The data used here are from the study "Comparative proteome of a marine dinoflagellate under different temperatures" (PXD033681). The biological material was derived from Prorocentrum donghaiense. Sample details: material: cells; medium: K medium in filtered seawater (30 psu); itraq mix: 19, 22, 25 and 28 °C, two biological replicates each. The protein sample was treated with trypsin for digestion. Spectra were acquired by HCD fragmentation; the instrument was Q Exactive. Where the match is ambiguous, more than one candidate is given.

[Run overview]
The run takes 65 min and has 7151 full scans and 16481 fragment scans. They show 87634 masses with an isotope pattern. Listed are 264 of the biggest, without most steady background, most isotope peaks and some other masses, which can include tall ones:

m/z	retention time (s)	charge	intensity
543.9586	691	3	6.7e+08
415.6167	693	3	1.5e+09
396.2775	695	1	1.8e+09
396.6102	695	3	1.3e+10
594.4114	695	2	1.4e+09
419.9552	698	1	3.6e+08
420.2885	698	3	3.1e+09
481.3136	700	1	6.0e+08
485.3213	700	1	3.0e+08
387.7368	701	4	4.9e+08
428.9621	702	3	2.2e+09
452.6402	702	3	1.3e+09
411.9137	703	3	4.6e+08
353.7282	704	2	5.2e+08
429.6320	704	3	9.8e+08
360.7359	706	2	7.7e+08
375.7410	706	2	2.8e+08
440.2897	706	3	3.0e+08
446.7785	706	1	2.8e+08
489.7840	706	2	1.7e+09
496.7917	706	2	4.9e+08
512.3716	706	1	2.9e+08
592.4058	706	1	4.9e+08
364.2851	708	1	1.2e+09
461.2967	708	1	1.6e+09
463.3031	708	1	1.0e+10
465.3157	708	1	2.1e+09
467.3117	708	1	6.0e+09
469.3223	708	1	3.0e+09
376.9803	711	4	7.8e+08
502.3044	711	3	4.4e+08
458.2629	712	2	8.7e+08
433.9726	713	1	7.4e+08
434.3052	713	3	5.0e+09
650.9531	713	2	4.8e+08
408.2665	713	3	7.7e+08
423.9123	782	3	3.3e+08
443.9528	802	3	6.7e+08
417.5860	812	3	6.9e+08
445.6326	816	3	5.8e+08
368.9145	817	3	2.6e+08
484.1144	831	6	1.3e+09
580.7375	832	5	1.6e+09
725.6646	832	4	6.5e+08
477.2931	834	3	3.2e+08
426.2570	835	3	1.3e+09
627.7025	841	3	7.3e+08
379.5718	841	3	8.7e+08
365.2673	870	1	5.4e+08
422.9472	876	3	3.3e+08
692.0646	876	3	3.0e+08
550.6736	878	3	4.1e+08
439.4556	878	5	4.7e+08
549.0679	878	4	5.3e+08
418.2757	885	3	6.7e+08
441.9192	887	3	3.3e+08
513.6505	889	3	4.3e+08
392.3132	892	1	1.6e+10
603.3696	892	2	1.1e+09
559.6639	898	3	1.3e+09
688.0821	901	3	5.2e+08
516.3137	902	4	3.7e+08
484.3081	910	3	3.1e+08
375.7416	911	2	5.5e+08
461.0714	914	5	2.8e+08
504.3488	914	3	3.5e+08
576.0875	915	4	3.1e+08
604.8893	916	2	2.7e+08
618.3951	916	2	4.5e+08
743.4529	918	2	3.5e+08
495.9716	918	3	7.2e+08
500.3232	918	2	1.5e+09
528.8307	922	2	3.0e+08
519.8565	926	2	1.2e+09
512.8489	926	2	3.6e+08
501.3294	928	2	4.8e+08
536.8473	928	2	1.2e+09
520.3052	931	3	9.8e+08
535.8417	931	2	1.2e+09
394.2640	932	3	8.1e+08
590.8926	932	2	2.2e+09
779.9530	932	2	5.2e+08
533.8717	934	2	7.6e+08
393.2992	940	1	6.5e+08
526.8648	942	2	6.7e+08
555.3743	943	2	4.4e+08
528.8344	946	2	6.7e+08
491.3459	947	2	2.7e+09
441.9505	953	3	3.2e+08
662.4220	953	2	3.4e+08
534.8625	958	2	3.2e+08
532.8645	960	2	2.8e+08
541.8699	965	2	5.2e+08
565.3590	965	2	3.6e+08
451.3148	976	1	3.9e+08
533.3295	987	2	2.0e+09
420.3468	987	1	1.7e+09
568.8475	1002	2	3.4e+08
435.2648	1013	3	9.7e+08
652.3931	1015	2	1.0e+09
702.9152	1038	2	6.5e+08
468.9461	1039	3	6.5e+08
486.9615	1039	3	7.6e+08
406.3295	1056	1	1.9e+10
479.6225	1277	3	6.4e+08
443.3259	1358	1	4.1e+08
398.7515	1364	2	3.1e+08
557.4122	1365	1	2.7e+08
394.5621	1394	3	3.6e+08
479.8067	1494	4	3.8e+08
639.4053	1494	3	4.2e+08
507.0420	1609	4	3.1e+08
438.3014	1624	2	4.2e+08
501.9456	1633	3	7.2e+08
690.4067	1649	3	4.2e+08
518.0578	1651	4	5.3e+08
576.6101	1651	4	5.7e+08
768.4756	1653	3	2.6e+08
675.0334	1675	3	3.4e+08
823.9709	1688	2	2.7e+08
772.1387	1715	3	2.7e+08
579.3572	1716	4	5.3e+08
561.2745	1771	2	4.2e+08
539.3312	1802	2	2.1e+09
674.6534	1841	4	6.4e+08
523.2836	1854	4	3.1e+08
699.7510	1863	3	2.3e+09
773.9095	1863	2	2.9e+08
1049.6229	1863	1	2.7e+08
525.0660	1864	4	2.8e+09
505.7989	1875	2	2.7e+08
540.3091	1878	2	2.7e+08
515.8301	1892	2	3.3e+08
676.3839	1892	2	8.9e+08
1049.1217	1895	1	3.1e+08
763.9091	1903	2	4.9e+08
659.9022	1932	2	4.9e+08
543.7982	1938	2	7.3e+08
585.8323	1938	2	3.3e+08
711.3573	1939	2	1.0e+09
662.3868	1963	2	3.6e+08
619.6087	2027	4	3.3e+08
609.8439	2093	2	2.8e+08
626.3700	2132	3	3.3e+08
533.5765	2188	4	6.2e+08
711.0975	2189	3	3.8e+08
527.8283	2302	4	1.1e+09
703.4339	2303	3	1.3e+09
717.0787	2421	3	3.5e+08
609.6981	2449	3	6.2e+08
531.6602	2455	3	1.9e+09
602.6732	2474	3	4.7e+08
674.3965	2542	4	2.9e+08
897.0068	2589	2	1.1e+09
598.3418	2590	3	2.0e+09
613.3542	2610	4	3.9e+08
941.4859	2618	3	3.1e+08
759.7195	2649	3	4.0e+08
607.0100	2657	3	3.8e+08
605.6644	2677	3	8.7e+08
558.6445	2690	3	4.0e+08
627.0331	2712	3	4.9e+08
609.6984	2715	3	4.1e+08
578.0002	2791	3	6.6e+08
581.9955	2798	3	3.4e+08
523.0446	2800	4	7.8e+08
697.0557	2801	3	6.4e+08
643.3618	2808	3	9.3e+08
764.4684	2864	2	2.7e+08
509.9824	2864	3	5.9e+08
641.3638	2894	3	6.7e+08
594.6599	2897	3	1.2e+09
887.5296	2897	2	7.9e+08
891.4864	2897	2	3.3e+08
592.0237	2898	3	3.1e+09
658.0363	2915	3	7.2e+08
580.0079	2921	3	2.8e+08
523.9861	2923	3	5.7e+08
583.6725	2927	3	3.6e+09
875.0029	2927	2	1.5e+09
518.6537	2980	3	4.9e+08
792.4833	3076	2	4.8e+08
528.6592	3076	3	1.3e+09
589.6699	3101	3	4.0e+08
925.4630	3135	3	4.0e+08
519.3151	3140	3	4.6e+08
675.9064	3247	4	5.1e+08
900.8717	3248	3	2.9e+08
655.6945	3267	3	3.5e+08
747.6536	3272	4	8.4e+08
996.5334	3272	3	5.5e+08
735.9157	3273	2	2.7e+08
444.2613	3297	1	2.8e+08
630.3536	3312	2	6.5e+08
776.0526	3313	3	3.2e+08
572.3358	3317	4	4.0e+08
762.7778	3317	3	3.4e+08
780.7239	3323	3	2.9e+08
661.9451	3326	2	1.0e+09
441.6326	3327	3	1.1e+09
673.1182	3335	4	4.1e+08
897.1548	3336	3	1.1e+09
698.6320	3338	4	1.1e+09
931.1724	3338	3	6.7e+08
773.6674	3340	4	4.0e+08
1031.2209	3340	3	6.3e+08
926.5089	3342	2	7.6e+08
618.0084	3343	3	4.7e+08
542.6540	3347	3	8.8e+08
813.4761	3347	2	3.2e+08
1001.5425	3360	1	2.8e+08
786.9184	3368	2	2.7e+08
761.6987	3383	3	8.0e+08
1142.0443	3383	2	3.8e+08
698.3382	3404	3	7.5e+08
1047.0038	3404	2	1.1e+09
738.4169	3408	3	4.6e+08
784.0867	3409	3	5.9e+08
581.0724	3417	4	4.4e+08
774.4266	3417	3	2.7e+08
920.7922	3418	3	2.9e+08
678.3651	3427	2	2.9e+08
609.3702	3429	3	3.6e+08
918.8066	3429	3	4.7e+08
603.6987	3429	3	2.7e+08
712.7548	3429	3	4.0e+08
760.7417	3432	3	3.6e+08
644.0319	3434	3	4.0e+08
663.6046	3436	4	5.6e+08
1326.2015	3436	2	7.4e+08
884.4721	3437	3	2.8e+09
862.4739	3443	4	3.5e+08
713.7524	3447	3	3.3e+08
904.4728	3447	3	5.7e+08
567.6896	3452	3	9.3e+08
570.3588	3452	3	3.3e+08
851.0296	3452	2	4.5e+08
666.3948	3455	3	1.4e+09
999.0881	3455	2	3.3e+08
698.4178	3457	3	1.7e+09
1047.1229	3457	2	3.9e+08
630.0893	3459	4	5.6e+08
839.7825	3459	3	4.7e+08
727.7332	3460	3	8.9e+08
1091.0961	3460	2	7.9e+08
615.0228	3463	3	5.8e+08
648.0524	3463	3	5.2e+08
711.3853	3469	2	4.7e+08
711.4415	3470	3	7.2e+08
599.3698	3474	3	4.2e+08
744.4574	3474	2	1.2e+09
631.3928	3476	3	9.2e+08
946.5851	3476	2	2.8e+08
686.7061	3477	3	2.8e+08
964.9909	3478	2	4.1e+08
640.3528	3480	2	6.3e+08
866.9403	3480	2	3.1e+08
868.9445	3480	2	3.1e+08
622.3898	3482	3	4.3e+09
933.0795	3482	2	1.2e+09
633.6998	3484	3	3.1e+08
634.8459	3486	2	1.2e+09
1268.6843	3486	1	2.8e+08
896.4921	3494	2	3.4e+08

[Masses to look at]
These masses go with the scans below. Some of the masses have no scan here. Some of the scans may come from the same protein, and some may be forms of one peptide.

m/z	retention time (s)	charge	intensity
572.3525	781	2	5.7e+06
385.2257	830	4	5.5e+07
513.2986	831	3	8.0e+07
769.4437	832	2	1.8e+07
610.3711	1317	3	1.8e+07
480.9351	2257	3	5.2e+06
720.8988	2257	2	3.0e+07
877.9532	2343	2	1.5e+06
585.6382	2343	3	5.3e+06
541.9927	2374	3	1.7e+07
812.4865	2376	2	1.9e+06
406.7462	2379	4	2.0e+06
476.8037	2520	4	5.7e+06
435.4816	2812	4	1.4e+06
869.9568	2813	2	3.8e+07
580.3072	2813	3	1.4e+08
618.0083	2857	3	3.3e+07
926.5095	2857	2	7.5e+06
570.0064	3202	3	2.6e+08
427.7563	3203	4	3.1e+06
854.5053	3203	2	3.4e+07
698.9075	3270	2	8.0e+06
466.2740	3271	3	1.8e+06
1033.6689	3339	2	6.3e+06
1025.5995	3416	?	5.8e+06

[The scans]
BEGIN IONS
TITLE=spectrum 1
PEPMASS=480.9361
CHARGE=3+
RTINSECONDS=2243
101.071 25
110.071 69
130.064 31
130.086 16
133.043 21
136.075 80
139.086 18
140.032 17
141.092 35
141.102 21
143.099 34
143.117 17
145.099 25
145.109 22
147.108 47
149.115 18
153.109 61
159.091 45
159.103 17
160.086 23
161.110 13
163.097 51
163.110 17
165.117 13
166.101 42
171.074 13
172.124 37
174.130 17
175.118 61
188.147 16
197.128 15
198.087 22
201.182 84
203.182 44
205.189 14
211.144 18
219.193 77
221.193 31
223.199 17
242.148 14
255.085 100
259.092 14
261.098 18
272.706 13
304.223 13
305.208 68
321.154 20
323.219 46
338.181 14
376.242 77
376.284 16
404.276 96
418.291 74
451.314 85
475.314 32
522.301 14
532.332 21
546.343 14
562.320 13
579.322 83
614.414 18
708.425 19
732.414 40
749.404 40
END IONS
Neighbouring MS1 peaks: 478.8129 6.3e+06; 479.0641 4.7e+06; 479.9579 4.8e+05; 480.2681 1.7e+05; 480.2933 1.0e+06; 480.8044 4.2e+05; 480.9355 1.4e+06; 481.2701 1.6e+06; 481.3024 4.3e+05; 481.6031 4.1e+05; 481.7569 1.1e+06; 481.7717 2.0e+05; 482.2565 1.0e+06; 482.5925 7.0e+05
Suggested sequence: (+304.21)-VAGC(+57.02)GLGALYR
Conf.: good
Also possible: nothing close
Protein: 40S ribosomal protein S23 (PCOR1329_LOCUS23247, A0ABN9RSA2, Prorocentrum cordatum)
What each peak is: 133.043 immonium C(cam), 136.075 immonium Y, 175.118 y1+, 242.148 int. LGA, 321.154 y2-NH3+, 338.181 y2+, 376.284 a1+, 404.276 b1+, 475.314 b2+, 522.301 y4+, 532.332 b3+, 579.322 y5+

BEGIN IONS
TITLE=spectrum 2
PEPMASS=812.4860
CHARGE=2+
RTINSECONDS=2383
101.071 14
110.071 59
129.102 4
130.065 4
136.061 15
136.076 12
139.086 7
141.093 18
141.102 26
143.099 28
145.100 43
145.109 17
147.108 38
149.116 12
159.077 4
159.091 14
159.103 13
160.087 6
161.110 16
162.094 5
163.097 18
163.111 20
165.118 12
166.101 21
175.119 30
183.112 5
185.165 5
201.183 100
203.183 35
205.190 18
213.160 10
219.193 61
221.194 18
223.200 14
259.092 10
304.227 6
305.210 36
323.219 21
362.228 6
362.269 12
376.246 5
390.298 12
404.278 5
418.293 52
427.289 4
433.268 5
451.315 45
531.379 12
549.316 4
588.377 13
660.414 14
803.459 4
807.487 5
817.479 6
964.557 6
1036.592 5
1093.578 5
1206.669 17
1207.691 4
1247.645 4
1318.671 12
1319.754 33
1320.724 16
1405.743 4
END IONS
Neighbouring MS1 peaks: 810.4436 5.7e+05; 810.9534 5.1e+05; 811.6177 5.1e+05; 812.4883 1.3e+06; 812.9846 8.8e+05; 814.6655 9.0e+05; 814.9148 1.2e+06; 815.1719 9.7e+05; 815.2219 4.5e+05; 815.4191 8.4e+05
Suggested sequence: (+304.21)-ILEFTQHK(+304.21)
Conf.: firm
Also possible: nothing close
Protein: PUM-HD domain-containing protein (PCOR1329_LOCUS26351, A0ABN9S426, Prorocentrum cordatum)
What each peak is: 101.071 immonium Q, 110.071 immonium H, 305.210 tag ion, 390.298 a1+, 418.293 b1+, 451.315 y1+, 531.379 b2+, 588.377 y2+, 660.414 b3+, 807.487 b4+, 817.479 y4+, 964.557 y5+, 1036.592 b6+, 1093.578 y6+, 1206.669 y7+

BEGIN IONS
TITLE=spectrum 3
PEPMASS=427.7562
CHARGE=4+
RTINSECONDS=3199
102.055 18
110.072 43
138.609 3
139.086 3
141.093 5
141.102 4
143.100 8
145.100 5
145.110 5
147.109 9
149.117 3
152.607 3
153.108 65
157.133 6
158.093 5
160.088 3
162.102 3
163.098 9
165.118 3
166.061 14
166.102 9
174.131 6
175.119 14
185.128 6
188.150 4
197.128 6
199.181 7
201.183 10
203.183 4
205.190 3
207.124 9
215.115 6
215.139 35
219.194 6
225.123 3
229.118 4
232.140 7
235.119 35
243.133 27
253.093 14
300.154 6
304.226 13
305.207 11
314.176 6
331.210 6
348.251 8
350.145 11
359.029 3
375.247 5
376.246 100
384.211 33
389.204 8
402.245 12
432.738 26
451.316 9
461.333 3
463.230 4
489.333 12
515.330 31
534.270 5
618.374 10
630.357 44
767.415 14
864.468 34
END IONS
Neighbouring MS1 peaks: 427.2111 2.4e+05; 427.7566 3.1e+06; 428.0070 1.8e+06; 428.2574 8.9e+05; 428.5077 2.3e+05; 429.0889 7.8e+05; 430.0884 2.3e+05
Suggested sequence: (+304.21)-AIELLPHDLAVGR
Conf.: firm
Also possible: nothing close
Protein: C3H1-type domain-containing protein (PCOR1329_LOCUS19522, A0ABN9RCE4, Prorocentrum cordatum)
What each peak is: 102.055 immonium E, 110.072 immonium H, 157.133 int. LA-CO, 158.093 y1-NH3+, 175.119 y1+, 185.128 int. LA, 207.124 int. PH-CO, 215.115 y2-NH3+, 215.139 int. IE-CO, 225.123 int. IE-H2O, 229.118 int. DL, 232.140 y2+, 235.119 int. PH, 243.133 int. IE, 253.093 int. HD, 300.154 int. DLA, 331.210 y3+, 348.251 a1+, 350.145 int. PHD, 376.246 b1+, 384.211 y7++, 402.245 y4+, 432.738 y8++, 461.333 a2+, 463.230 int. LPHD, 489.333 b2+, 515.330 y5+, 534.270 int. PHDLA, 618.374 b3+, 630.357 y6+, 767.415 y7+, 864.468 y8+

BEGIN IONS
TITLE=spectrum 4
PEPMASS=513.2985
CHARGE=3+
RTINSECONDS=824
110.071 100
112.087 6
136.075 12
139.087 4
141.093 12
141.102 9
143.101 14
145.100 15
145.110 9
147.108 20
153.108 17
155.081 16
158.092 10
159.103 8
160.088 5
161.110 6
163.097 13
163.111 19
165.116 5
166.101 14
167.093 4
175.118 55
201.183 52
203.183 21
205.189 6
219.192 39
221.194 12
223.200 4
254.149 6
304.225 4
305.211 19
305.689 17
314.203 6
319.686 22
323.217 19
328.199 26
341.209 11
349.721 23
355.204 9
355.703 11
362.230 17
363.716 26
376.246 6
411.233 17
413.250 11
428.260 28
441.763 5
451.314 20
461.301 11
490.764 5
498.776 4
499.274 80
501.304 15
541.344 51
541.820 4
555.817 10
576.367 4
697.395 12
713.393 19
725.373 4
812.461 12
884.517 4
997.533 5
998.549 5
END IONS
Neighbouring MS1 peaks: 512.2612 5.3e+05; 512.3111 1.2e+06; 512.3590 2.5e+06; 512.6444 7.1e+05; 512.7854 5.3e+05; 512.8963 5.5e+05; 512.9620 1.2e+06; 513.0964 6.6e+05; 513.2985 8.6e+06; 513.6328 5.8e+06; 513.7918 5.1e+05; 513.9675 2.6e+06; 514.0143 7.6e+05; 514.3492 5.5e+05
Suggested sequence: (+304.21)-RGHAVGDIPGVR
Conf.: firm
Also possible: nothing close
Protein: 40S ribosomal protein S23 (PCOR1329_LOCUS23247, A0ABN9RSA2, Prorocentrum cordatum)
What each peak is: 110.071 immonium H, 112.087 immonium R-NH3, 155.081 int. PG, 158.092 y1-NH3+, 175.118 y1+, 254.149 int. PGV, 305.211 tag ion, 319.686 b3-NH3++, 328.199 b3++, 355.204 b4-NH3++, 363.716 b4++, 411.233 y4-NH3+, 413.250 b5++, 428.260 y4+, 441.763 b6++, 490.764 b7-NH3++, 499.274 b7++, 501.304 b2-NH3+, 541.344 y5+, 555.817 b8++, 713.393 y7+, 812.461 y8+, 997.533 b7+

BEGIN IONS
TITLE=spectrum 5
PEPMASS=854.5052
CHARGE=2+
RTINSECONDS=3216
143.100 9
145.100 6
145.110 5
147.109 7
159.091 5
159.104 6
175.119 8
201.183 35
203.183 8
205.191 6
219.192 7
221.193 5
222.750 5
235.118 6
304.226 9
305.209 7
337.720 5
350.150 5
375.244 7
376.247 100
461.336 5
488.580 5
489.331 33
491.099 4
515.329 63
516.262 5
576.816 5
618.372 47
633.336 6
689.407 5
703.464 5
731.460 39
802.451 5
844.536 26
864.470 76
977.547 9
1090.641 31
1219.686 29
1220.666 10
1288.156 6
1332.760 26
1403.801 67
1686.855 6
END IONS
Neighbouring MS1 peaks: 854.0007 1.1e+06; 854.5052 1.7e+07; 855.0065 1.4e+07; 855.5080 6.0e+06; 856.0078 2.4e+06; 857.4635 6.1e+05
Same neutral mass as scan 3, in a different charge state and at about the same time. The peaks in common include that scan's b1+, b2+, b3+, y1+, y5+ and y8+.
Suggested sequence: (+304.21)-AIELLPHDLAVGR
Conf.: firm
Also possible: nothing close
Protein: C3H1-type domain-containing protein (PCOR1329_LOCUS19522, A0ABN9RCE4, Prorocentrum cordatum)
What each peak is: 175.119 y1+, 235.118 int. PH, 376.247 b1+, 461.336 a2+, 489.331 b2+, 515.329 y5+, 618.372 b3+, 633.336 int. PHDLAV, 689.407 b10++, 703.464 a4+, 731.460 b4+, 844.536 b5+, 864.470 y8+, 977.547 y9+, 1090.641 y10+, 1219.686 y11+, 1332.760 y12+

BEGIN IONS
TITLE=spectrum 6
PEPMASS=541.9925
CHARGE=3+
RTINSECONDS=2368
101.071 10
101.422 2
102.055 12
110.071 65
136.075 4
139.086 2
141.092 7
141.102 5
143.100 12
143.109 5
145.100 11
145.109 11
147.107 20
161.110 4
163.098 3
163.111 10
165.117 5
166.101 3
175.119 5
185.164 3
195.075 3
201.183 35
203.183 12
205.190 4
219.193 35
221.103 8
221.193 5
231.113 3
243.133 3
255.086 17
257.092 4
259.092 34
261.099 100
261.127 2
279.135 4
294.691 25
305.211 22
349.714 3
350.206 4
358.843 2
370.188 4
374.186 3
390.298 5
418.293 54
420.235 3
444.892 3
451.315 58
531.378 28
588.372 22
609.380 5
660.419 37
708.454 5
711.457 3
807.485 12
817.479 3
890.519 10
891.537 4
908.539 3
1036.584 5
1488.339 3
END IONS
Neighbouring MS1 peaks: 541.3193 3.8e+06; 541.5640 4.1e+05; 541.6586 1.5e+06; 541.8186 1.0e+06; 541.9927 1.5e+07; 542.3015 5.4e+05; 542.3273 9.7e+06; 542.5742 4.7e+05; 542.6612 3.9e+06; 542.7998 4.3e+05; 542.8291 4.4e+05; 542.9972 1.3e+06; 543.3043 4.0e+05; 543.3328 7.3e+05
The same neutral mass as scan 2, in a different charge state and at about the same time. The peaks in common include that scan's b1+, b2+, b3+, b4+, b6+, y1+, y2+ and y4+.
Suggested sequence: (+304.21)-ILEFTQHK(+304.21)
Conf.: firm
Also possible: nothing close
Protein: PUM-HD domain-containing protein (PCOR1329_LOCUS26351, A0ABN9S426, Prorocentrum cordatum)
What each peak is: 101.071 immonium Q, 102.055 immonium E, 110.071 immonium H, 243.133 int. LE, 294.691 y2++, 305.211 tag ion, 350.206 y3-NH3++, 390.298 a1+, 418.293 b1+, 451.315 y1+, 531.378 b2+, 588.372 y2+, 660.419 b3+, 807.485 b4+, 817.479 y4+, 890.519 b5-H2O+, 908.539 b5+, 1036.584 b6+

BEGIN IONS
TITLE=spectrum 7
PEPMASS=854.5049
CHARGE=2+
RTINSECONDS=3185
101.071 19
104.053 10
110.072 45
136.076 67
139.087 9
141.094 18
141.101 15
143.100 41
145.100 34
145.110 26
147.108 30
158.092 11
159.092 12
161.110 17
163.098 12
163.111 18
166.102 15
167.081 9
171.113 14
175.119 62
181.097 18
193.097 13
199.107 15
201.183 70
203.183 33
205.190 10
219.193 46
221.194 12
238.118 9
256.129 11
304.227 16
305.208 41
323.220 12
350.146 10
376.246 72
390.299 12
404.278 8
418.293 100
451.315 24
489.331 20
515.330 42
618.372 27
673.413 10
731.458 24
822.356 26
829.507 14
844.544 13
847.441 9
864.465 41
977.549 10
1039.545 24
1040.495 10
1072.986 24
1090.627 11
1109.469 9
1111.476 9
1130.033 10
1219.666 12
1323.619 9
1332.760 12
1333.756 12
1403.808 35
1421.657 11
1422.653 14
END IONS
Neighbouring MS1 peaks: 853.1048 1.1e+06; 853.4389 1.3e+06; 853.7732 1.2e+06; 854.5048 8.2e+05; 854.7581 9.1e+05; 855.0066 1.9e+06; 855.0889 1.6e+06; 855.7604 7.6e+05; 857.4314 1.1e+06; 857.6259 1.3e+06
Same neutral mass as scan 3, at another charge and at about the same time. Recurring here: scan 3's b1+, b2+, b3+, y1+, y5+ and y8+.
Suggested sequence: (+304.21)-AIELLPHDLAVGR
Conf.: firm
Also possible: nothing close
Protein: C3H1-type domain-containing protein (PCOR1329_LOCUS19522, A0ABN9RCE4, Prorocentrum cordatum)
What each peak is: 110.072 immonium H, 158.092 y1-NH3+, 175.119 y1+, 350.146 int. PHD, 376.246 b1+, 489.331 b2+, 515.330 y5+, 618.372 b3+, 731.458 b4+, 844.544 b5+, 847.441 y8-NH3+, 864.465 y8+, 977.549 y9+, 1090.627 y10+, 1219.666 y11+, 1332.760 y12+, 1333.756 y12+ 13C

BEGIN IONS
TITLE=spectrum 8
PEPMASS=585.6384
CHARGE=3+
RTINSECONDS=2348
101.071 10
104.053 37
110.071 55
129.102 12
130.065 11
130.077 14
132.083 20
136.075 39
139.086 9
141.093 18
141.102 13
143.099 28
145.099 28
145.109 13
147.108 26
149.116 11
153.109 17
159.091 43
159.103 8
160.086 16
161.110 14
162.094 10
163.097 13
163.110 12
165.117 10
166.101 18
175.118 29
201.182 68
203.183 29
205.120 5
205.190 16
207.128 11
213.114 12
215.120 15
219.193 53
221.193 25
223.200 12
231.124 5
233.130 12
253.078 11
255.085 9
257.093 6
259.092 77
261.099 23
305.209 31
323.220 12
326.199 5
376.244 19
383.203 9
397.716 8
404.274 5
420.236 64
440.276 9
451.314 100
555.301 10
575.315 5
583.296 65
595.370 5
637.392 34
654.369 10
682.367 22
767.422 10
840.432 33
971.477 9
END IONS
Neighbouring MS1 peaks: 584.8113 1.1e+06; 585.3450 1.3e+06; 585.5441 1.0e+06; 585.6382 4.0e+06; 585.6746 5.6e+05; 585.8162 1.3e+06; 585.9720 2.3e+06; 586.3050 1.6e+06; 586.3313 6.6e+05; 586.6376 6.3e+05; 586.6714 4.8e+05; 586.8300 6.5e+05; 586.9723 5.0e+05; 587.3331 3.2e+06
Suggested sequence: (+304.21)-DYVTGMM(+15.99)WK(+304.21)
Conf.: good
Also possible: (+304.21)-DYVTGM(+15.99)MWK(+304.21) (speculative)
Too few site-determining ions to place the modification firmly.
Protein: FAD-dependent oxidoreductase 2 FAD-binding domain-containing protein (PCOR1329_LOCUS34985, A0ABN9T2R5, Prorocentrum cordatum)
What each peak is, assuming the first: 104.053 immonium M, 136.075 immonium Y, 159.091 immonium W, 305.209 tag ion, 420.236 b1+, 451.314 y1+, 555.301 a2+, 583.296 b2+, 637.392 y2+, 654.369 a3+, 682.367 b3+, 840.432 b5+, 971.477 b6+

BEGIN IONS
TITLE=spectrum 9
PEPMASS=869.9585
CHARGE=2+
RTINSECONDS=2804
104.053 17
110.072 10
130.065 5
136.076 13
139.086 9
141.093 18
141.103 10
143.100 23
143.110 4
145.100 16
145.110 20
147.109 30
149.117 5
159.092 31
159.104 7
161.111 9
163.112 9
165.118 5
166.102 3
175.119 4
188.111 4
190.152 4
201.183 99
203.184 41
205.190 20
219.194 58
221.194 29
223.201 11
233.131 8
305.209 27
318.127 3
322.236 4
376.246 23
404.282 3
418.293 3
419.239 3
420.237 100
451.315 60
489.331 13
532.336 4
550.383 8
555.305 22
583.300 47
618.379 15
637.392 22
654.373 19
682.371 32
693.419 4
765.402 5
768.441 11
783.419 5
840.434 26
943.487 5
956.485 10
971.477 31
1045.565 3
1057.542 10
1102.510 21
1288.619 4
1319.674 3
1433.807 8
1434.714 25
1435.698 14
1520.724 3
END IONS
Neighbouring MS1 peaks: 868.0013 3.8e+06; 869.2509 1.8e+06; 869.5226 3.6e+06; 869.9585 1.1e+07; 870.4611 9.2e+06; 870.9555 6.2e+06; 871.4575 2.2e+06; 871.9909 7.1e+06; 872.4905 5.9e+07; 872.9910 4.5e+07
Relative to scan 8, this peptide measures about 15.99 Da lighter. Recurring here: scan 8's b1+, b2+, b3+, b5+, b6+, y1+ and y2+.
Suggested sequence: (+304.21)-DYVTGMMWK(+304.21)
Conf.: firm
Also possible: nothing close
Protein: FAD-dependent oxidoreductase 2 FAD-binding domain-containing protein (PCOR1329_LOCUS34985, A0ABN9T2R5, Prorocentrum cordatum)
What each peak is: 104.053 immonium M, 136.076 immonium Y, 159.092 immonium W, 305.209 tag ion, 318.127 int. MW, 420.237 b1+, 451.315 y1+, 555.305 a2+, 583.300 b2+, 637.392 y2+, 654.373 a3+, 682.371 b3+, 765.402 b4-H2O+, 768.441 y3+, 783.419 b4+, 840.434 b5+, 943.487 a6+, 956.485 y5+, 971.477 b6+, 1057.542 y6+, 1102.510 b7+, 1319.674 y8+

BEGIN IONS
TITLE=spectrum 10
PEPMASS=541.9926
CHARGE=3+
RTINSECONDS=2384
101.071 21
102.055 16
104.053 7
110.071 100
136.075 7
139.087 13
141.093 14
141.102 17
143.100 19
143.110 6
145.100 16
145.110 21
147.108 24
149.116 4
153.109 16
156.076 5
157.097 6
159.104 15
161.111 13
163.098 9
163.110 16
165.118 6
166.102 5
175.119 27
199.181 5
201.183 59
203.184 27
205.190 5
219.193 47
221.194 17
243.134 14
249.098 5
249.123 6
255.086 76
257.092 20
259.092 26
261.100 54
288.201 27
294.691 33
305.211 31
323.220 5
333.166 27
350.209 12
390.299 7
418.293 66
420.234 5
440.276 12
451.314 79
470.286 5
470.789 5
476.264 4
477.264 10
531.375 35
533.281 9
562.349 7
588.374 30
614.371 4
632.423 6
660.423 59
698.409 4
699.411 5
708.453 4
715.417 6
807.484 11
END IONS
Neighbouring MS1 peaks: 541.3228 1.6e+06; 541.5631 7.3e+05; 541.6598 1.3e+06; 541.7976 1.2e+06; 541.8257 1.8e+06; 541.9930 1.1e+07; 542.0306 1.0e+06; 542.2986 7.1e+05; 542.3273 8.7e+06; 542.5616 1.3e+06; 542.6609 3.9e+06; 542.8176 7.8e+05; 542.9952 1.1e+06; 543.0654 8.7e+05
Same precursor as scan 6 and at about the same time. Shared peaks include scan 6's b1+, b2+, b3+, b4+, y1+, y2+ and y2++.
Suggested sequence: (+304.21)-ILEFTQHK(+304.21)
Conf.: firm
Also possible: nothing close
Protein: PUM-HD domain-containing protein (PCOR1329_LOCUS26351, A0ABN9S426, Prorocentrum cordatum)
What each peak is: 101.071 immonium Q, 102.055 immonium E, 110.071 immonium H, 294.691 y2++, 305.211 tag ion, 350.209 y3-NH3++, 390.299 a1+, 418.293 b1+, 451.314 y1+, 531.375 b2+, 588.374 y2+, 632.423 a3+, 660.423 b3+, 807.484 b4+

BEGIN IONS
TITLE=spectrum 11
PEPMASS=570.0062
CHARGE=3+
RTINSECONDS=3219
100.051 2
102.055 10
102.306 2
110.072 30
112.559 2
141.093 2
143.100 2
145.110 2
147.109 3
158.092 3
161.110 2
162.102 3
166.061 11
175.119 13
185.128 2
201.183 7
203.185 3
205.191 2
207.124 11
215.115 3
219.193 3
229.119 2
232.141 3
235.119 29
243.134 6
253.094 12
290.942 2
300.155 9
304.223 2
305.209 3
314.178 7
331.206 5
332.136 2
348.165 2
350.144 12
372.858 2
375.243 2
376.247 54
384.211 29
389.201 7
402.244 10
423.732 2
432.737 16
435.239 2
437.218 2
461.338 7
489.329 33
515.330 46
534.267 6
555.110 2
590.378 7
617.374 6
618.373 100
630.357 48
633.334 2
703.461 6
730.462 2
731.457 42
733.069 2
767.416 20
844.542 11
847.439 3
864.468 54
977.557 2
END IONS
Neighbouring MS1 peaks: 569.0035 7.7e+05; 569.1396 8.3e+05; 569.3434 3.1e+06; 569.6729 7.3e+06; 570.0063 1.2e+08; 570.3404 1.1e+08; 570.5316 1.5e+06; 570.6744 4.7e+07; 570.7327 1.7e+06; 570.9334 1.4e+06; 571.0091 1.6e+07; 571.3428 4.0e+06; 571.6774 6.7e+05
The same neutral mass as scan 5, at another charge and at about the same time. Recurring here: that scan's b2+, b3+, b4+, b5+, y1+, y5+, y8+ and y9+.
Suggested sequence: (+304.21)-AIELLPHDLAVGR
Conf.: firm
Also possible: nothing close
Protein: C3H1-type domain-containing protein (PCOR1329_LOCUS19522, A0ABN9RCE4, Prorocentrum cordatum)
What each peak is: 102.055 immonium E, 110.072 immonium H, 158.092 y1-NH3+, 175.119 y1+, 185.128 int. LA, 207.124 int. PH-CO, 215.115 y2-NH3+, 229.119 int. DL, 232.141 y2+, 235.119 int. PH, 243.134 int. IE, 253.094 int. HD, 300.155 int. DLA, 314.178 y3-NH3+, 331.206 y3+, 350.144 int. PHD, 376.247 b1+, 384.211 y7++, 402.244 y4+, 423.732 y8-H2O++, 432.737 y8++, 461.338 a2+, 489.329 b2+, 515.330 y5+, 534.267 int. PHDLA, 590.378 a3+, 618.373 b3+, 630.357 y6+, 633.334 int. PHDLAV, 703.461 a4+, 731.457 b4+, 767.416 y7+, 844.542 b5+, 847.439 y8-NH3+, 864.468 y8+, 977.557 y9+

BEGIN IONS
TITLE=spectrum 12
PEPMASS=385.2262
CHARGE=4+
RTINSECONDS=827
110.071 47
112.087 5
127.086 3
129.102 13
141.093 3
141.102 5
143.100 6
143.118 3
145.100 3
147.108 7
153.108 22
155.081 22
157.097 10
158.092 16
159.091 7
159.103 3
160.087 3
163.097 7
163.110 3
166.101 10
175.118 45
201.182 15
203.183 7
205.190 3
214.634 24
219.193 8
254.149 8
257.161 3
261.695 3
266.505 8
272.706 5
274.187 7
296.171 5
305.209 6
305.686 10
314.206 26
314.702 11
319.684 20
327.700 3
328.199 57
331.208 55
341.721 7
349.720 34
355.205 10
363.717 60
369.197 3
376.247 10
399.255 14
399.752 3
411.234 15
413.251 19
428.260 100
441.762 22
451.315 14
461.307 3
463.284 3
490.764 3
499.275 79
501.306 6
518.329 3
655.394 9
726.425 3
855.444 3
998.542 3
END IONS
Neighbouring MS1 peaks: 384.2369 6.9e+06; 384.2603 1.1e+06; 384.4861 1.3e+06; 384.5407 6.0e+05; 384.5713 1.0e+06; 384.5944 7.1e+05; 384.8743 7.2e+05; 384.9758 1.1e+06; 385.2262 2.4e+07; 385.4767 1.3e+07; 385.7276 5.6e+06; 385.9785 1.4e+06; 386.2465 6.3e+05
The same neutral mass as scan 4, at another charge and at about the same time. The peaks in common include scan 4's b3++, b4++, b5++, b6++, b7++, y1+ and y4+.
Suggested sequence: (+304.21)-RGHAVGDIPGVR
Conf.: firm
Also possible: nothing close
Protein: 40S ribosomal protein S23 (PCOR1329_LOCUS23247, A0ABN9RSA2, Prorocentrum cordatum)
What each peak is: 110.071 immonium H, 112.087 immonium R-NH3, 127.086 int. PG-CO, 129.102 int. VG-CO, 155.081 int. PG, 157.097 int. VG, 158.092 y1-NH3+, 175.118 y1+, 214.634 y4++, 254.149 int. PGV, 257.161 y2-NH3+, 274.187 y2+, 305.209 tag ion, 319.684 b3-NH3++, 328.199 b3++, 331.208 y3+, 355.205 b4-NH3++, 363.717 b4++, 411.234 y4-NH3+, 413.251 b5++, 428.260 y4+, 441.762 b6++, 461.307 b1+, 490.764 b7-NH3++, 499.275 b7++, 501.306 b2-NH3+, 518.329 b2+, 655.394 b3+, 726.425 b4+

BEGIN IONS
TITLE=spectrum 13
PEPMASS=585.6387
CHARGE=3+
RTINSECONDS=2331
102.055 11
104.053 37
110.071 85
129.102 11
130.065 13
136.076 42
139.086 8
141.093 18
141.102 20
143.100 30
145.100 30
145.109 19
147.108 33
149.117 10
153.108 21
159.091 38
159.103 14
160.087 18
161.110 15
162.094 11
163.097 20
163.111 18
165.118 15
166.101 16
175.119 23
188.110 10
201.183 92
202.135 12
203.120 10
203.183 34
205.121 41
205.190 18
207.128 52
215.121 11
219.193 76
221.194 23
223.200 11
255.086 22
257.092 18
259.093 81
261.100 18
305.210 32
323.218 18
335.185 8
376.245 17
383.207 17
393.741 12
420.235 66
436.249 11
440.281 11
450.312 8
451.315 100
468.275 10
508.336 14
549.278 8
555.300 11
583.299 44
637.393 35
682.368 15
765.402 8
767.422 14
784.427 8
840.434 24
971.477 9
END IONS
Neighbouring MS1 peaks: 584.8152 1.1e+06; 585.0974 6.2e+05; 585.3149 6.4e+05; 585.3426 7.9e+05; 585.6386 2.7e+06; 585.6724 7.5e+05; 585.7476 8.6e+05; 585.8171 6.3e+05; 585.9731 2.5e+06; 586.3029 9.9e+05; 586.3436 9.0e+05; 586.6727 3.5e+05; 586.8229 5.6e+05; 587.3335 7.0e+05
The same precursor as scan 8 and at about the same time. The peaks in common include scan 8's b1+, b2+, b3+, b5+, b6+, y1+ and y2+.
Suggested sequence: (+304.21)-DYVTGMM(+15.99)WK(+304.21)
Conf.: firm
Also possible: nothing close
Protein: FAD-dependent oxidoreductase 2 FAD-binding domain-containing protein (PCOR1329_LOCUS34985, A0ABN9T2R5, Prorocentrum cordatum)
What each peak is: 104.053 immonium M, 136.076 immonium Y, 159.091 immonium W, 305.210 tag ion, 420.235 b1+, 451.315 y1+, 555.300 a2+, 583.299 b2+, 637.393 y2+, 682.368 b3+, 765.402 b4-H2O+, 784.427 y3+, 840.434 b5+, 971.477 b6+

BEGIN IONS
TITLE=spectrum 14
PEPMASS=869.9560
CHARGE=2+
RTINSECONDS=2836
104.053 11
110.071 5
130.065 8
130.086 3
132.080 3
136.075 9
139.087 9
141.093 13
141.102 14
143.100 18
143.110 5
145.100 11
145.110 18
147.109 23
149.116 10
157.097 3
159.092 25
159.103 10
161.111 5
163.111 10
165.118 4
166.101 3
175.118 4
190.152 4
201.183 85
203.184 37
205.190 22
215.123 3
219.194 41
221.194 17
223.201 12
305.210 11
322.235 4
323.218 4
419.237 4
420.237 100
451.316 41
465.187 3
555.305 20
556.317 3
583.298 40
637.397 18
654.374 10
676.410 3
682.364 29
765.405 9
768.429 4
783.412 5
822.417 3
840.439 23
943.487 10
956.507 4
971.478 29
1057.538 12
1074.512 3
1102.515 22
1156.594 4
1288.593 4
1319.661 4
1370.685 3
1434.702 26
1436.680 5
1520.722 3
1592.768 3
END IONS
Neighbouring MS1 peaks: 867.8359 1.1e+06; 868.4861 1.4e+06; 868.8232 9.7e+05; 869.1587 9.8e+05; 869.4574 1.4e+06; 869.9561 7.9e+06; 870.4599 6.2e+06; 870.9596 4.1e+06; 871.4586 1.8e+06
Same precursor as scan 9. Recurring here: scan 9's b6+, b7+, y1+, y2+, y3+, y5+, y6+ and y8+.
Suggested sequence: (+304.21)-DYVTGMMWK(+304.21)
Conf.: firm
Also possible: nothing close
Protein: FAD-dependent oxidoreductase 2 FAD-binding domain-containing protein (PCOR1329_LOCUS34985, A0ABN9T2R5, Prorocentrum cordatum)
What each peak is: 104.053 immonium M, 136.075 immonium Y, 159.092 immonium W, 305.210 tag ion, 420.237 b1+, 451.316 y1+, 555.305 a2+, 583.298 b2+, 637.397 y2+, 654.374 a3+, 682.364 b3+, 765.405 b4-H2O+, 768.429 y3+, 783.412 b4+, 822.417 b5-H2O+, 840.439 b5+, 956.507 y5+, 971.478 b6+, 1057.538 y6+, 1074.512 a7+, 1102.515 b7+, 1156.594 y7+, 1288.593 b8+, 1319.661 y8+

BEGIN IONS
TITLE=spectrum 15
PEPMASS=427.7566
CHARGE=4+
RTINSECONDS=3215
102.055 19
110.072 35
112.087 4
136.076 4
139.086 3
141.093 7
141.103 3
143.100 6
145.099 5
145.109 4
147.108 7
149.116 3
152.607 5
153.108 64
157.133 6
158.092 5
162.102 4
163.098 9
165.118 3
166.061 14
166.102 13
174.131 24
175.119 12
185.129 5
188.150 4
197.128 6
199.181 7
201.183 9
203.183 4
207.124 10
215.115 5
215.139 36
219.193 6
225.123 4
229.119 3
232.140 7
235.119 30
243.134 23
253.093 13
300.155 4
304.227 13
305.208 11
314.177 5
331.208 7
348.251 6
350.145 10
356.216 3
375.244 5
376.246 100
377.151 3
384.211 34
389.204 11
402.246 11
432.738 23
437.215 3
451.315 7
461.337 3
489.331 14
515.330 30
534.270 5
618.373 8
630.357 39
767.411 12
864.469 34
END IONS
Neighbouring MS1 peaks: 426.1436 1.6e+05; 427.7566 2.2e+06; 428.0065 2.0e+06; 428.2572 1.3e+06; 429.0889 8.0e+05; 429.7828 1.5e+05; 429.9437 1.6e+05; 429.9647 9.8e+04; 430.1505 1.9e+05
The same neutral mass as scan 11, at another charge and at about the same time. Shared peaks include scan 11's y3+, y4+, y5+, y6+, y7+, y7++, y8+ and y8++.
Suggested sequence: (+304.21)-AIELLPHDLAVGR
Conf.: firm
Also possible: nothing close
Protein: C3H1-type domain-containing protein (PCOR1329_LOCUS19522, A0ABN9RCE4, Prorocentrum cordatum)
What each peak is: 102.055 immonium E, 110.072 immonium H, 112.087 immonium R-NH3, 157.133 int. LA-CO, 158.092 y1-NH3+, 175.119 y1+, 185.129 int. LA, 207.124 int. PH-CO, 215.115 y2-NH3+, 215.139 int. IE-CO, 225.123 int. IE-H2O, 229.119 int. DL, 232.140 y2+, 235.119 int. PH, 243.134 int. IE, 253.093 int. HD, 300.155 int. DLA, 331.208 y3+, 348.251 a1+, 350.145 int. PHD, 356.216 int. IEL, 376.246 b1+, 384.211 y7++, 402.246 y4+, 432.738 y8++, 437.215 int. HDLA, 461.337 a2+, 489.331 b2+, 515.330 y5+, 534.270 int. PHDLA, 618.373 b3+, 630.357 y6+, 767.411 y7+, 864.469 y8+

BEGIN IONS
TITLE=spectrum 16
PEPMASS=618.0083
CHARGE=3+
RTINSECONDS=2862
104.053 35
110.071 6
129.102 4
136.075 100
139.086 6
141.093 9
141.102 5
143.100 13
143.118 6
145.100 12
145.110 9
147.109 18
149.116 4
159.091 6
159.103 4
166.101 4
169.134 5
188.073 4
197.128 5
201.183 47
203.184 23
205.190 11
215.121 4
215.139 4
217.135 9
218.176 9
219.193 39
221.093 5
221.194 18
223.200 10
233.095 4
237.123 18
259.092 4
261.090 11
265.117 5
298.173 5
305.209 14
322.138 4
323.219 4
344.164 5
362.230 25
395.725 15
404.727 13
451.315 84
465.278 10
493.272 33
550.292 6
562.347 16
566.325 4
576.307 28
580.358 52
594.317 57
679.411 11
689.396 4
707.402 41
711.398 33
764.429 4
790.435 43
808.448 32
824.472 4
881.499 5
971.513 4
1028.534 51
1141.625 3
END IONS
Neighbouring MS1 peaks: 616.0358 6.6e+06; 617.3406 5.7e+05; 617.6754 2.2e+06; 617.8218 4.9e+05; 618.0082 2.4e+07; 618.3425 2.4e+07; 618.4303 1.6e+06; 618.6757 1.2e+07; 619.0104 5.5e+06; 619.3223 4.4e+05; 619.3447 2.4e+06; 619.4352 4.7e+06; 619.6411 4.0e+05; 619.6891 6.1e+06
Suggested sequence: (+304.21)-GMTITYGLMEK(+304.21)
Conf.: firm
Also possible: nothing close
Protein: FAD-dependent oxidoreductase 2 FAD-binding domain-containing protein (PCOR1329_LOCUS34985, A0ABN9T2R5, Prorocentrum cordatum)
What each peak is: 104.053 immonium M, 136.075 immonium Y, 197.128 int. TI-H2O, 215.139 int. TI, 221.093 int. YG, 233.095 int. MT, 237.123 int. TY-CO, 261.090 int. ME, 265.117 int. TY, 305.209 tag ion, 322.138 int. TYG, 362.230 b1+, 451.315 y1+, 465.278 a2+, 493.272 b2+, 562.347 y2-H2O+, 566.325 a3+, 576.307 b3-H2O+, 580.358 y2+, 594.317 b3+, 679.411 a4+, 689.396 b4-H2O+, 707.402 b4+, 711.398 y3+, 790.435 b5-H2O+, 808.448 b5+, 824.472 y4+, 881.499 y5+, 971.513 b6+, 1028.534 b7+, 1141.625 b8+

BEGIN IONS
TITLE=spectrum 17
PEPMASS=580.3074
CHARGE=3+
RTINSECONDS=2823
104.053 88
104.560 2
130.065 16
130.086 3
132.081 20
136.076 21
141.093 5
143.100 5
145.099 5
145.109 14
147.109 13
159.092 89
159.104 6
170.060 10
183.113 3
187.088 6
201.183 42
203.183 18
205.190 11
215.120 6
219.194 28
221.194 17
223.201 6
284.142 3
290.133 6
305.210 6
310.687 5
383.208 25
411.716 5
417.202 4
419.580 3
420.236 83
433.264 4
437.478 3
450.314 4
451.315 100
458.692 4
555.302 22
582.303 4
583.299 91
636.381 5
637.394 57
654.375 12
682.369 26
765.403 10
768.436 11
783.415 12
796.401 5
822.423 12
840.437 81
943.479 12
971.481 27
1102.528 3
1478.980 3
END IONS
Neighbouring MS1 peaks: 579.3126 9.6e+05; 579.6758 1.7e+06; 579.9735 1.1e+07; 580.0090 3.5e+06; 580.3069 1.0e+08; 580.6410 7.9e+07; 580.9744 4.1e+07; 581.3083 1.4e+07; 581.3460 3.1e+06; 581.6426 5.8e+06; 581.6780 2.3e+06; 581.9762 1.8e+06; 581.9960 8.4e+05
Same neutral mass as scan 9, in a different charge state and at about the same time. Recurring here: that scan's b3+, b4+, b5+, b6+, b7+, y1+, y2+ and y3+.
Suggested sequence: (+304.21)-DYVTGMMWK(+304.21)
Conf.: firm
Also possible: nothing close
Protein: FAD-dependent oxidoreductase 2 FAD-binding domain-containing protein (PCOR1329_LOCUS34985, A0ABN9T2R5, Prorocentrum cordatum)
What each peak is: 104.053 immonium M, 136.076 immonium Y, 159.092 immonium W, 305.210 tag ion, 310.687 y2-NH3++, 420.236 b1+, 451.315 y1+, 555.302 a2+, 583.299 b2+, 637.394 y2+, 654.375 a3+, 682.369 b3+, 765.403 b4-H2O+, 768.436 y3+, 783.415 b4+, 822.423 b5-H2O+, 840.437 b5+, 943.479 a6+, 971.481 b6+, 1102.528 b7+

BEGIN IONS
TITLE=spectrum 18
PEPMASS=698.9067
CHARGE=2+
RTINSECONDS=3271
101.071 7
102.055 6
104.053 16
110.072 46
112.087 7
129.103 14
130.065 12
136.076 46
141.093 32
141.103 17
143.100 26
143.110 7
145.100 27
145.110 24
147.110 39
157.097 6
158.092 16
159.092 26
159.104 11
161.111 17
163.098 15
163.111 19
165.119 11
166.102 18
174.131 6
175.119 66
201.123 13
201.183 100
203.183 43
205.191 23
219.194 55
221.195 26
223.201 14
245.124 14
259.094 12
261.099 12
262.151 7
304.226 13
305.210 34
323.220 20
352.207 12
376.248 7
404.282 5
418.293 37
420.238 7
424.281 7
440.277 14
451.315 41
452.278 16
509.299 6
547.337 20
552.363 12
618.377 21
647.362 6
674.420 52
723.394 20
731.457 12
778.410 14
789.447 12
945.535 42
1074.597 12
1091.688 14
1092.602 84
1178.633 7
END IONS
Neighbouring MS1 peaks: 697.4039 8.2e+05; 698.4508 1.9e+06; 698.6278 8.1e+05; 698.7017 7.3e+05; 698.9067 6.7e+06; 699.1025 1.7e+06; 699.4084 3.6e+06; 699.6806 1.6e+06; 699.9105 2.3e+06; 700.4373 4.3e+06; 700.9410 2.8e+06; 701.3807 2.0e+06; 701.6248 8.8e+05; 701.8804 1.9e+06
Suggested sequence: (+304.21)-FGVDLSLVSR
Conf.: firm
Also possible: nothing close
Protein: FAD-dependent oxidoreductase 2 FAD-binding domain-containing protein (PCOR1329_LOCUS34985, A0ABN9T2R5, Prorocentrum cordatum)
What each peak is: 112.087 immonium R-NH3, 158.092 y1-NH3+, 175.119 y1+, 245.124 y2-NH3+, 262.151 y2+, 305.210 tag ion, 424.281 a1+, 452.278 b1+, 509.299 b2+, 674.420 y6+, 723.394 b4+, 789.447 y7+, 945.535 y9+

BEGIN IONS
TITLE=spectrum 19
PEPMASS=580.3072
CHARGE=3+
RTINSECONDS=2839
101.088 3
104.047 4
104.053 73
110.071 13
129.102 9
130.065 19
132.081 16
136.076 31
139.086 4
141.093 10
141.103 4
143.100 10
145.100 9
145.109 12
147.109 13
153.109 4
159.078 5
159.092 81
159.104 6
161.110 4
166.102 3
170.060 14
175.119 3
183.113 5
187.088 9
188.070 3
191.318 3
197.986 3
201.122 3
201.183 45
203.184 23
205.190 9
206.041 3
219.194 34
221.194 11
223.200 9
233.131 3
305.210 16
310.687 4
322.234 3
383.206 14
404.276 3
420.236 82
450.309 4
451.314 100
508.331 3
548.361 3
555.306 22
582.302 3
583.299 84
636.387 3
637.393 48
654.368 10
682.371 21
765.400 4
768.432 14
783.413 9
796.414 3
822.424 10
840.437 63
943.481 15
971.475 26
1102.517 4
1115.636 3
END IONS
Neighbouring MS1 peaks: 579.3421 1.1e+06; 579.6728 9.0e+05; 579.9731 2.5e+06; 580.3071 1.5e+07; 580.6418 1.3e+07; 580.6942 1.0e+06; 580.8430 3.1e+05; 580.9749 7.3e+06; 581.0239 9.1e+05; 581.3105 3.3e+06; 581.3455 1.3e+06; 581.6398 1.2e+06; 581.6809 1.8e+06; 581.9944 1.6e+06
Same precursor as scan 17 and at about the same time. Shared peaks include that scan's b3+, b4+, b5+, b6+, b7+, y1+, y2+ and y3+.
Suggested sequence: (+304.21)-DYVTGMMWK(+304.21)
Conf.: firm
Also possible: nothing close
Protein: FAD-dependent oxidoreductase 2 FAD-binding domain-containing protein (PCOR1329_LOCUS34985, A0ABN9T2R5, Prorocentrum cordatum)
What each peak is: 104.053 immonium M, 136.076 immonium Y, 159.092 immonium W, 183.113 int. VT-H2O, 201.122 int. VT, 305.210 tag ion, 310.687 y2-NH3++, 420.236 b1+, 451.314 y1+, 555.306 a2+, 583.299 b2+, 637.393 y2+, 654.368 a3+, 682.371 b3+, 765.400 b4-H2O+, 768.432 y3+, 783.413 b4+, 822.424 b5-H2O+, 840.437 b5+, 943.481 a6+, 971.475 b6+, 1102.517 b7+

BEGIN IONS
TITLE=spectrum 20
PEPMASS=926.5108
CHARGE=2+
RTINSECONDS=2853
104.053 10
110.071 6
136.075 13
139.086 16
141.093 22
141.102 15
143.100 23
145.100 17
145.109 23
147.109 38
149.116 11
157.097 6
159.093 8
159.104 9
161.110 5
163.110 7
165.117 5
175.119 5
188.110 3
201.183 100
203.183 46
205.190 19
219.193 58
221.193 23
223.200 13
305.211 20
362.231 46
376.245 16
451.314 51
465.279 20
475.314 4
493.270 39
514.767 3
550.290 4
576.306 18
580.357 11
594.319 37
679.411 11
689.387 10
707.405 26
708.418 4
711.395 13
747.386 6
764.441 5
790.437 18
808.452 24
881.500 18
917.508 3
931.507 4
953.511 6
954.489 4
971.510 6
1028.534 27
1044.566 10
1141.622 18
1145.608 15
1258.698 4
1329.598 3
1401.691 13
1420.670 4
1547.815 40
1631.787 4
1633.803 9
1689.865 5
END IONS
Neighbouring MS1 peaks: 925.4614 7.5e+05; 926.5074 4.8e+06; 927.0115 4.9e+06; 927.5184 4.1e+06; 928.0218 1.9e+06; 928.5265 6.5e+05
The same neutral mass as scan 16, at another charge and at about the same time. The peaks in common include that scan's b5+, b6+, b7+, b8+, y1+, y2+, y3+ and y5+.
Suggested sequence: (+304.21)-GMTITYGLMEK(+304.21)
Conf.: firm
Also possible: nothing close
Protein: FAD-dependent oxidoreductase 2 FAD-binding domain-containing protein (PCOR1329_LOCUS34985, A0ABN9T2R5, Prorocentrum cordatum)
What each peak is: 104.053 immonium M, 136.075 immonium Y, 305.211 tag ion, 362.231 b1+, 451.314 y1+, 465.279 a2+, 493.270 b2+, 576.306 b3-H2O+, 580.357 y2+, 594.319 b3+, 679.411 a4+, 689.387 b4-H2O+, 707.405 b4+, 711.395 y3+, 790.437 b5-H2O+, 808.452 b5+, 881.500 y5+, 917.508 precursor-H2O++, 953.511 b6-H2O+, 971.510 b6+, 1028.534 b7+, 1044.566 y6+, 1141.622 b8+, 1145.608 y7+, 1258.698 y8+, 1401.691 b10+

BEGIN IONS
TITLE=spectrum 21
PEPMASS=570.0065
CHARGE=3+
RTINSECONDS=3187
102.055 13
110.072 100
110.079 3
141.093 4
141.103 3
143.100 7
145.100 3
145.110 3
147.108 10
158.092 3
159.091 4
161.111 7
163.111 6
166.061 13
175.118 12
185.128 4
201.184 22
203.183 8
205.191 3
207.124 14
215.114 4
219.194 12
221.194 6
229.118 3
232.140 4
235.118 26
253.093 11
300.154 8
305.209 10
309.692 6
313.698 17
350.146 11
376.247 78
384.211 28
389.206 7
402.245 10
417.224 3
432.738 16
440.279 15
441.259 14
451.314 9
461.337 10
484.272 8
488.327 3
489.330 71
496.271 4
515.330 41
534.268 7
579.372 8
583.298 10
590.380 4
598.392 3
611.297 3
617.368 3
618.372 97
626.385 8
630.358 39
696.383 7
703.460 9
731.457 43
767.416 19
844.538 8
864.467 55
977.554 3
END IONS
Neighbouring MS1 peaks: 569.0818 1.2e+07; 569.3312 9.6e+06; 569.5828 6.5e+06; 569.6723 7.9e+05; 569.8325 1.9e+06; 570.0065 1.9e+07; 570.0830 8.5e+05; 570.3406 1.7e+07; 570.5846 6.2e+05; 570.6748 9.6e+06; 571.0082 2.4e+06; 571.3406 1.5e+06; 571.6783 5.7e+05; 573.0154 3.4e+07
Same neutral mass as scan 15, at another charge and at about the same time. The peaks in common include scan 15's y2+, y4+, y5+, y6+, y7+, y7++, y8+ and y8++.
Suggested sequence: (+304.21)-AIELLPHDLAVGR
Conf.: firm
Also possible: nothing close
Protein: C3H1-type domain-containing protein (PCOR1329_LOCUS19522, A0ABN9RCE4, Prorocentrum cordatum)
What each peak is: 102.055 immonium E, 110.072 immonium H, 158.092 y1-NH3+, 175.118 y1+, 185.128 int. LA, 207.124 int. PH-CO, 215.114 y2-NH3+, 229.118 int. DL, 232.140 y2+, 235.118 int. PH, 253.093 int. HD, 300.154 int. DLA, 350.146 int. PHD, 376.247 b1+, 384.211 y7++, 402.245 y4+, 432.738 y8++, 461.337 a2+, 489.330 b2+, 515.330 y5+, 534.268 int. PHDLA, 590.380 a3+, 618.372 b3+, 630.358 y6+, 703.460 a4+, 731.457 b4+, 767.416 y7+, 844.538 b5+, 864.467 y8+, 977.554 y9+

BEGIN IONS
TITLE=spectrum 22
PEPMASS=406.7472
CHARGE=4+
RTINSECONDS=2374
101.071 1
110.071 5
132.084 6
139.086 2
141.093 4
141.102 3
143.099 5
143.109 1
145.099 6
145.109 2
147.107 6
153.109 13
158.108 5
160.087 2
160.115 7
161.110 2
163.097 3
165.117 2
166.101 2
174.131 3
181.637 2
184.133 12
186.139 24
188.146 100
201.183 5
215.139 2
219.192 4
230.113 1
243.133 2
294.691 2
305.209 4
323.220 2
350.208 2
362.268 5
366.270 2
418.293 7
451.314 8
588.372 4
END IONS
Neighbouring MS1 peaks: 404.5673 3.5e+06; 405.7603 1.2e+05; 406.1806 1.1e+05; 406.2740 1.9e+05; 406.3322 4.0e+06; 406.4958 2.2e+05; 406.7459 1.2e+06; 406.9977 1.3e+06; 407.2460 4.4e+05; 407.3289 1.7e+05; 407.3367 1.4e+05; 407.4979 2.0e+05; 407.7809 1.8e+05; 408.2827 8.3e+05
The same neutral mass as scan 2, at another charge and at about the same time. The peaks in common include that scan's b1+, y1+ and y2+.
Suggested sequence: (+304.21)-ILEFTQHK(+304.21)
Conf.: good
Also possible: nothing close
Protein: PUM-HD domain-containing protein (PCOR1329_LOCUS26351, A0ABN9S426, Prorocentrum cordatum)
What each peak is: 101.071 immonium Q, 110.071 immonium H, 294.691 y2++, 350.208 y3-NH3++, 418.293 b1+, 451.314 y1+, 588.372 y2+

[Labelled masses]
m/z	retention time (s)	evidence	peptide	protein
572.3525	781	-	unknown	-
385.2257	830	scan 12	(+304.21)-RGHAVGDIPGVR	40S ribosomal protein S23 (A0ABN9RSA2)
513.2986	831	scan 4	(+304.21)-RGHAVGDIPGVR	40S ribosomal protein S23 (A0ABN9RSA2)
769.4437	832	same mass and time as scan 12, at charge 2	(+304.21)-RGHAVGDIPGVR	40S ribosomal protein S23 (A0ABN9RSA2)
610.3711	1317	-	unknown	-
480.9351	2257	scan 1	(+304.21)-VAGC(+57.02)GLGALYR	40S ribosomal protein S23 (A0ABN9RSA2)
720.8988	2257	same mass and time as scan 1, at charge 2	(+304.21)-VAGC(+57.02)GLGALYR	40S ribosomal protein S23 (A0ABN9RSA2)
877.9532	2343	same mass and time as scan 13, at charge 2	(+304.21)-DYVTGMM(+15.99)WK(+304.21)	FAD-dependent oxidoreductase 2 FAD-binding domain-containing protein (A0ABN9T2R5)
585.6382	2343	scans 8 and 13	(+304.21)-DYVTGMM(+15.99)WK(+304.21)	FAD-dependent oxidoreductase 2 FAD-binding domain-containing protein (A0ABN9T2R5)
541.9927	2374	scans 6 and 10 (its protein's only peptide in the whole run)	(+304.21)-ILEFTQHK(+304.21)	PUM-HD domain-containing protein (A0ABN9S426) (rests on one peptide)
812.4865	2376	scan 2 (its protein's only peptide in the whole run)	(+304.21)-ILEFTQHK(+304.21)	PUM-HD domain-containing protein (A0ABN9S426) (rests on one peptide)
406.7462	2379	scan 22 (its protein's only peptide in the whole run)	(+304.21)-ILEFTQHK(+304.21)	PUM-HD domain-containing protein (A0ABN9S426) (rests on one peptide)
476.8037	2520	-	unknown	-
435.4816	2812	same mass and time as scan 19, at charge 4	(+304.21)-DYVTGMMWK(+304.21)	FAD-dependent oxidoreductase 2 FAD-binding domain-containing protein (A0ABN9T2R5)
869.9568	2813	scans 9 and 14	(+304.21)-DYVTGMMWK(+304.21)	FAD-dependent oxidoreductase 2 FAD-binding domain-containing protein (A0ABN9T2R5)
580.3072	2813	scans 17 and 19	(+304.21)-DYVTGMMWK(+304.21)	FAD-dependent oxidoreductase 2 FAD-binding domain-containing protein (A0ABN9T2R5)
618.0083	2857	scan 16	(+304.21)-GMTITYGLMEK(+304.21)	FAD-dependent oxidoreductase 2 FAD-binding domain-containing protein (A0ABN9T2R5)
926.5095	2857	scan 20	(+304.21)-GMTITYGLMEK(+304.21)	FAD-dependent oxidoreductase 2 FAD-binding domain-containing protein (A0ABN9T2R5)
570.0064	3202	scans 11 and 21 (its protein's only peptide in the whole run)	(+304.21)-AIELLPHDLAVGR	C3H1-type domain-containing protein (A0ABN9RCE4) (rests on one peptide)
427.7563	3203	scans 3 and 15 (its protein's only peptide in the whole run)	(+304.21)-AIELLPHDLAVGR	C3H1-type domain-containing protein (A0ABN9RCE4) (rests on one peptide)
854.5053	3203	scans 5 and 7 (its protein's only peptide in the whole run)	(+304.21)-AIELLPHDLAVGR	C3H1-type domain-containing protein (A0ABN9RCE4) (rests on one peptide)
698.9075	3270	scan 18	(+304.21)-FGVDLSLVSR	FAD-dependent oxidoreductase 2 FAD-binding domain-containing protein (A0ABN9T2R5)
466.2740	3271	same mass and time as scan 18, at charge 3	(+304.21)-FGVDLSLVSR	FAD-dependent oxidoreductase 2 FAD-binding domain-containing protein (A0ABN9T2R5)
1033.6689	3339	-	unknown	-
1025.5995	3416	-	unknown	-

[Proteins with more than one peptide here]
- Scans 1, 4 and 12: 2 peptides of 40S ribosomal protein S23 (PCOR1329_LOCUS23247, A0ABN9RSA2, Prorocentrum cordatum). These scans cover residues 110-121 and 127-137 of its 289 residues.
- Scans 8, 9, 13, 14, 16, 17, 18, 19 and 20: 3 peptides of FAD-dependent oxidoreductase 2 FAD-binding domain-containing protein (PCOR1329_LOCUS34985, A0ABN9T2R5, Prorocentrum cordatum). These scans cover residues 496-505, 523-533 and 687-695 of its 898 residues.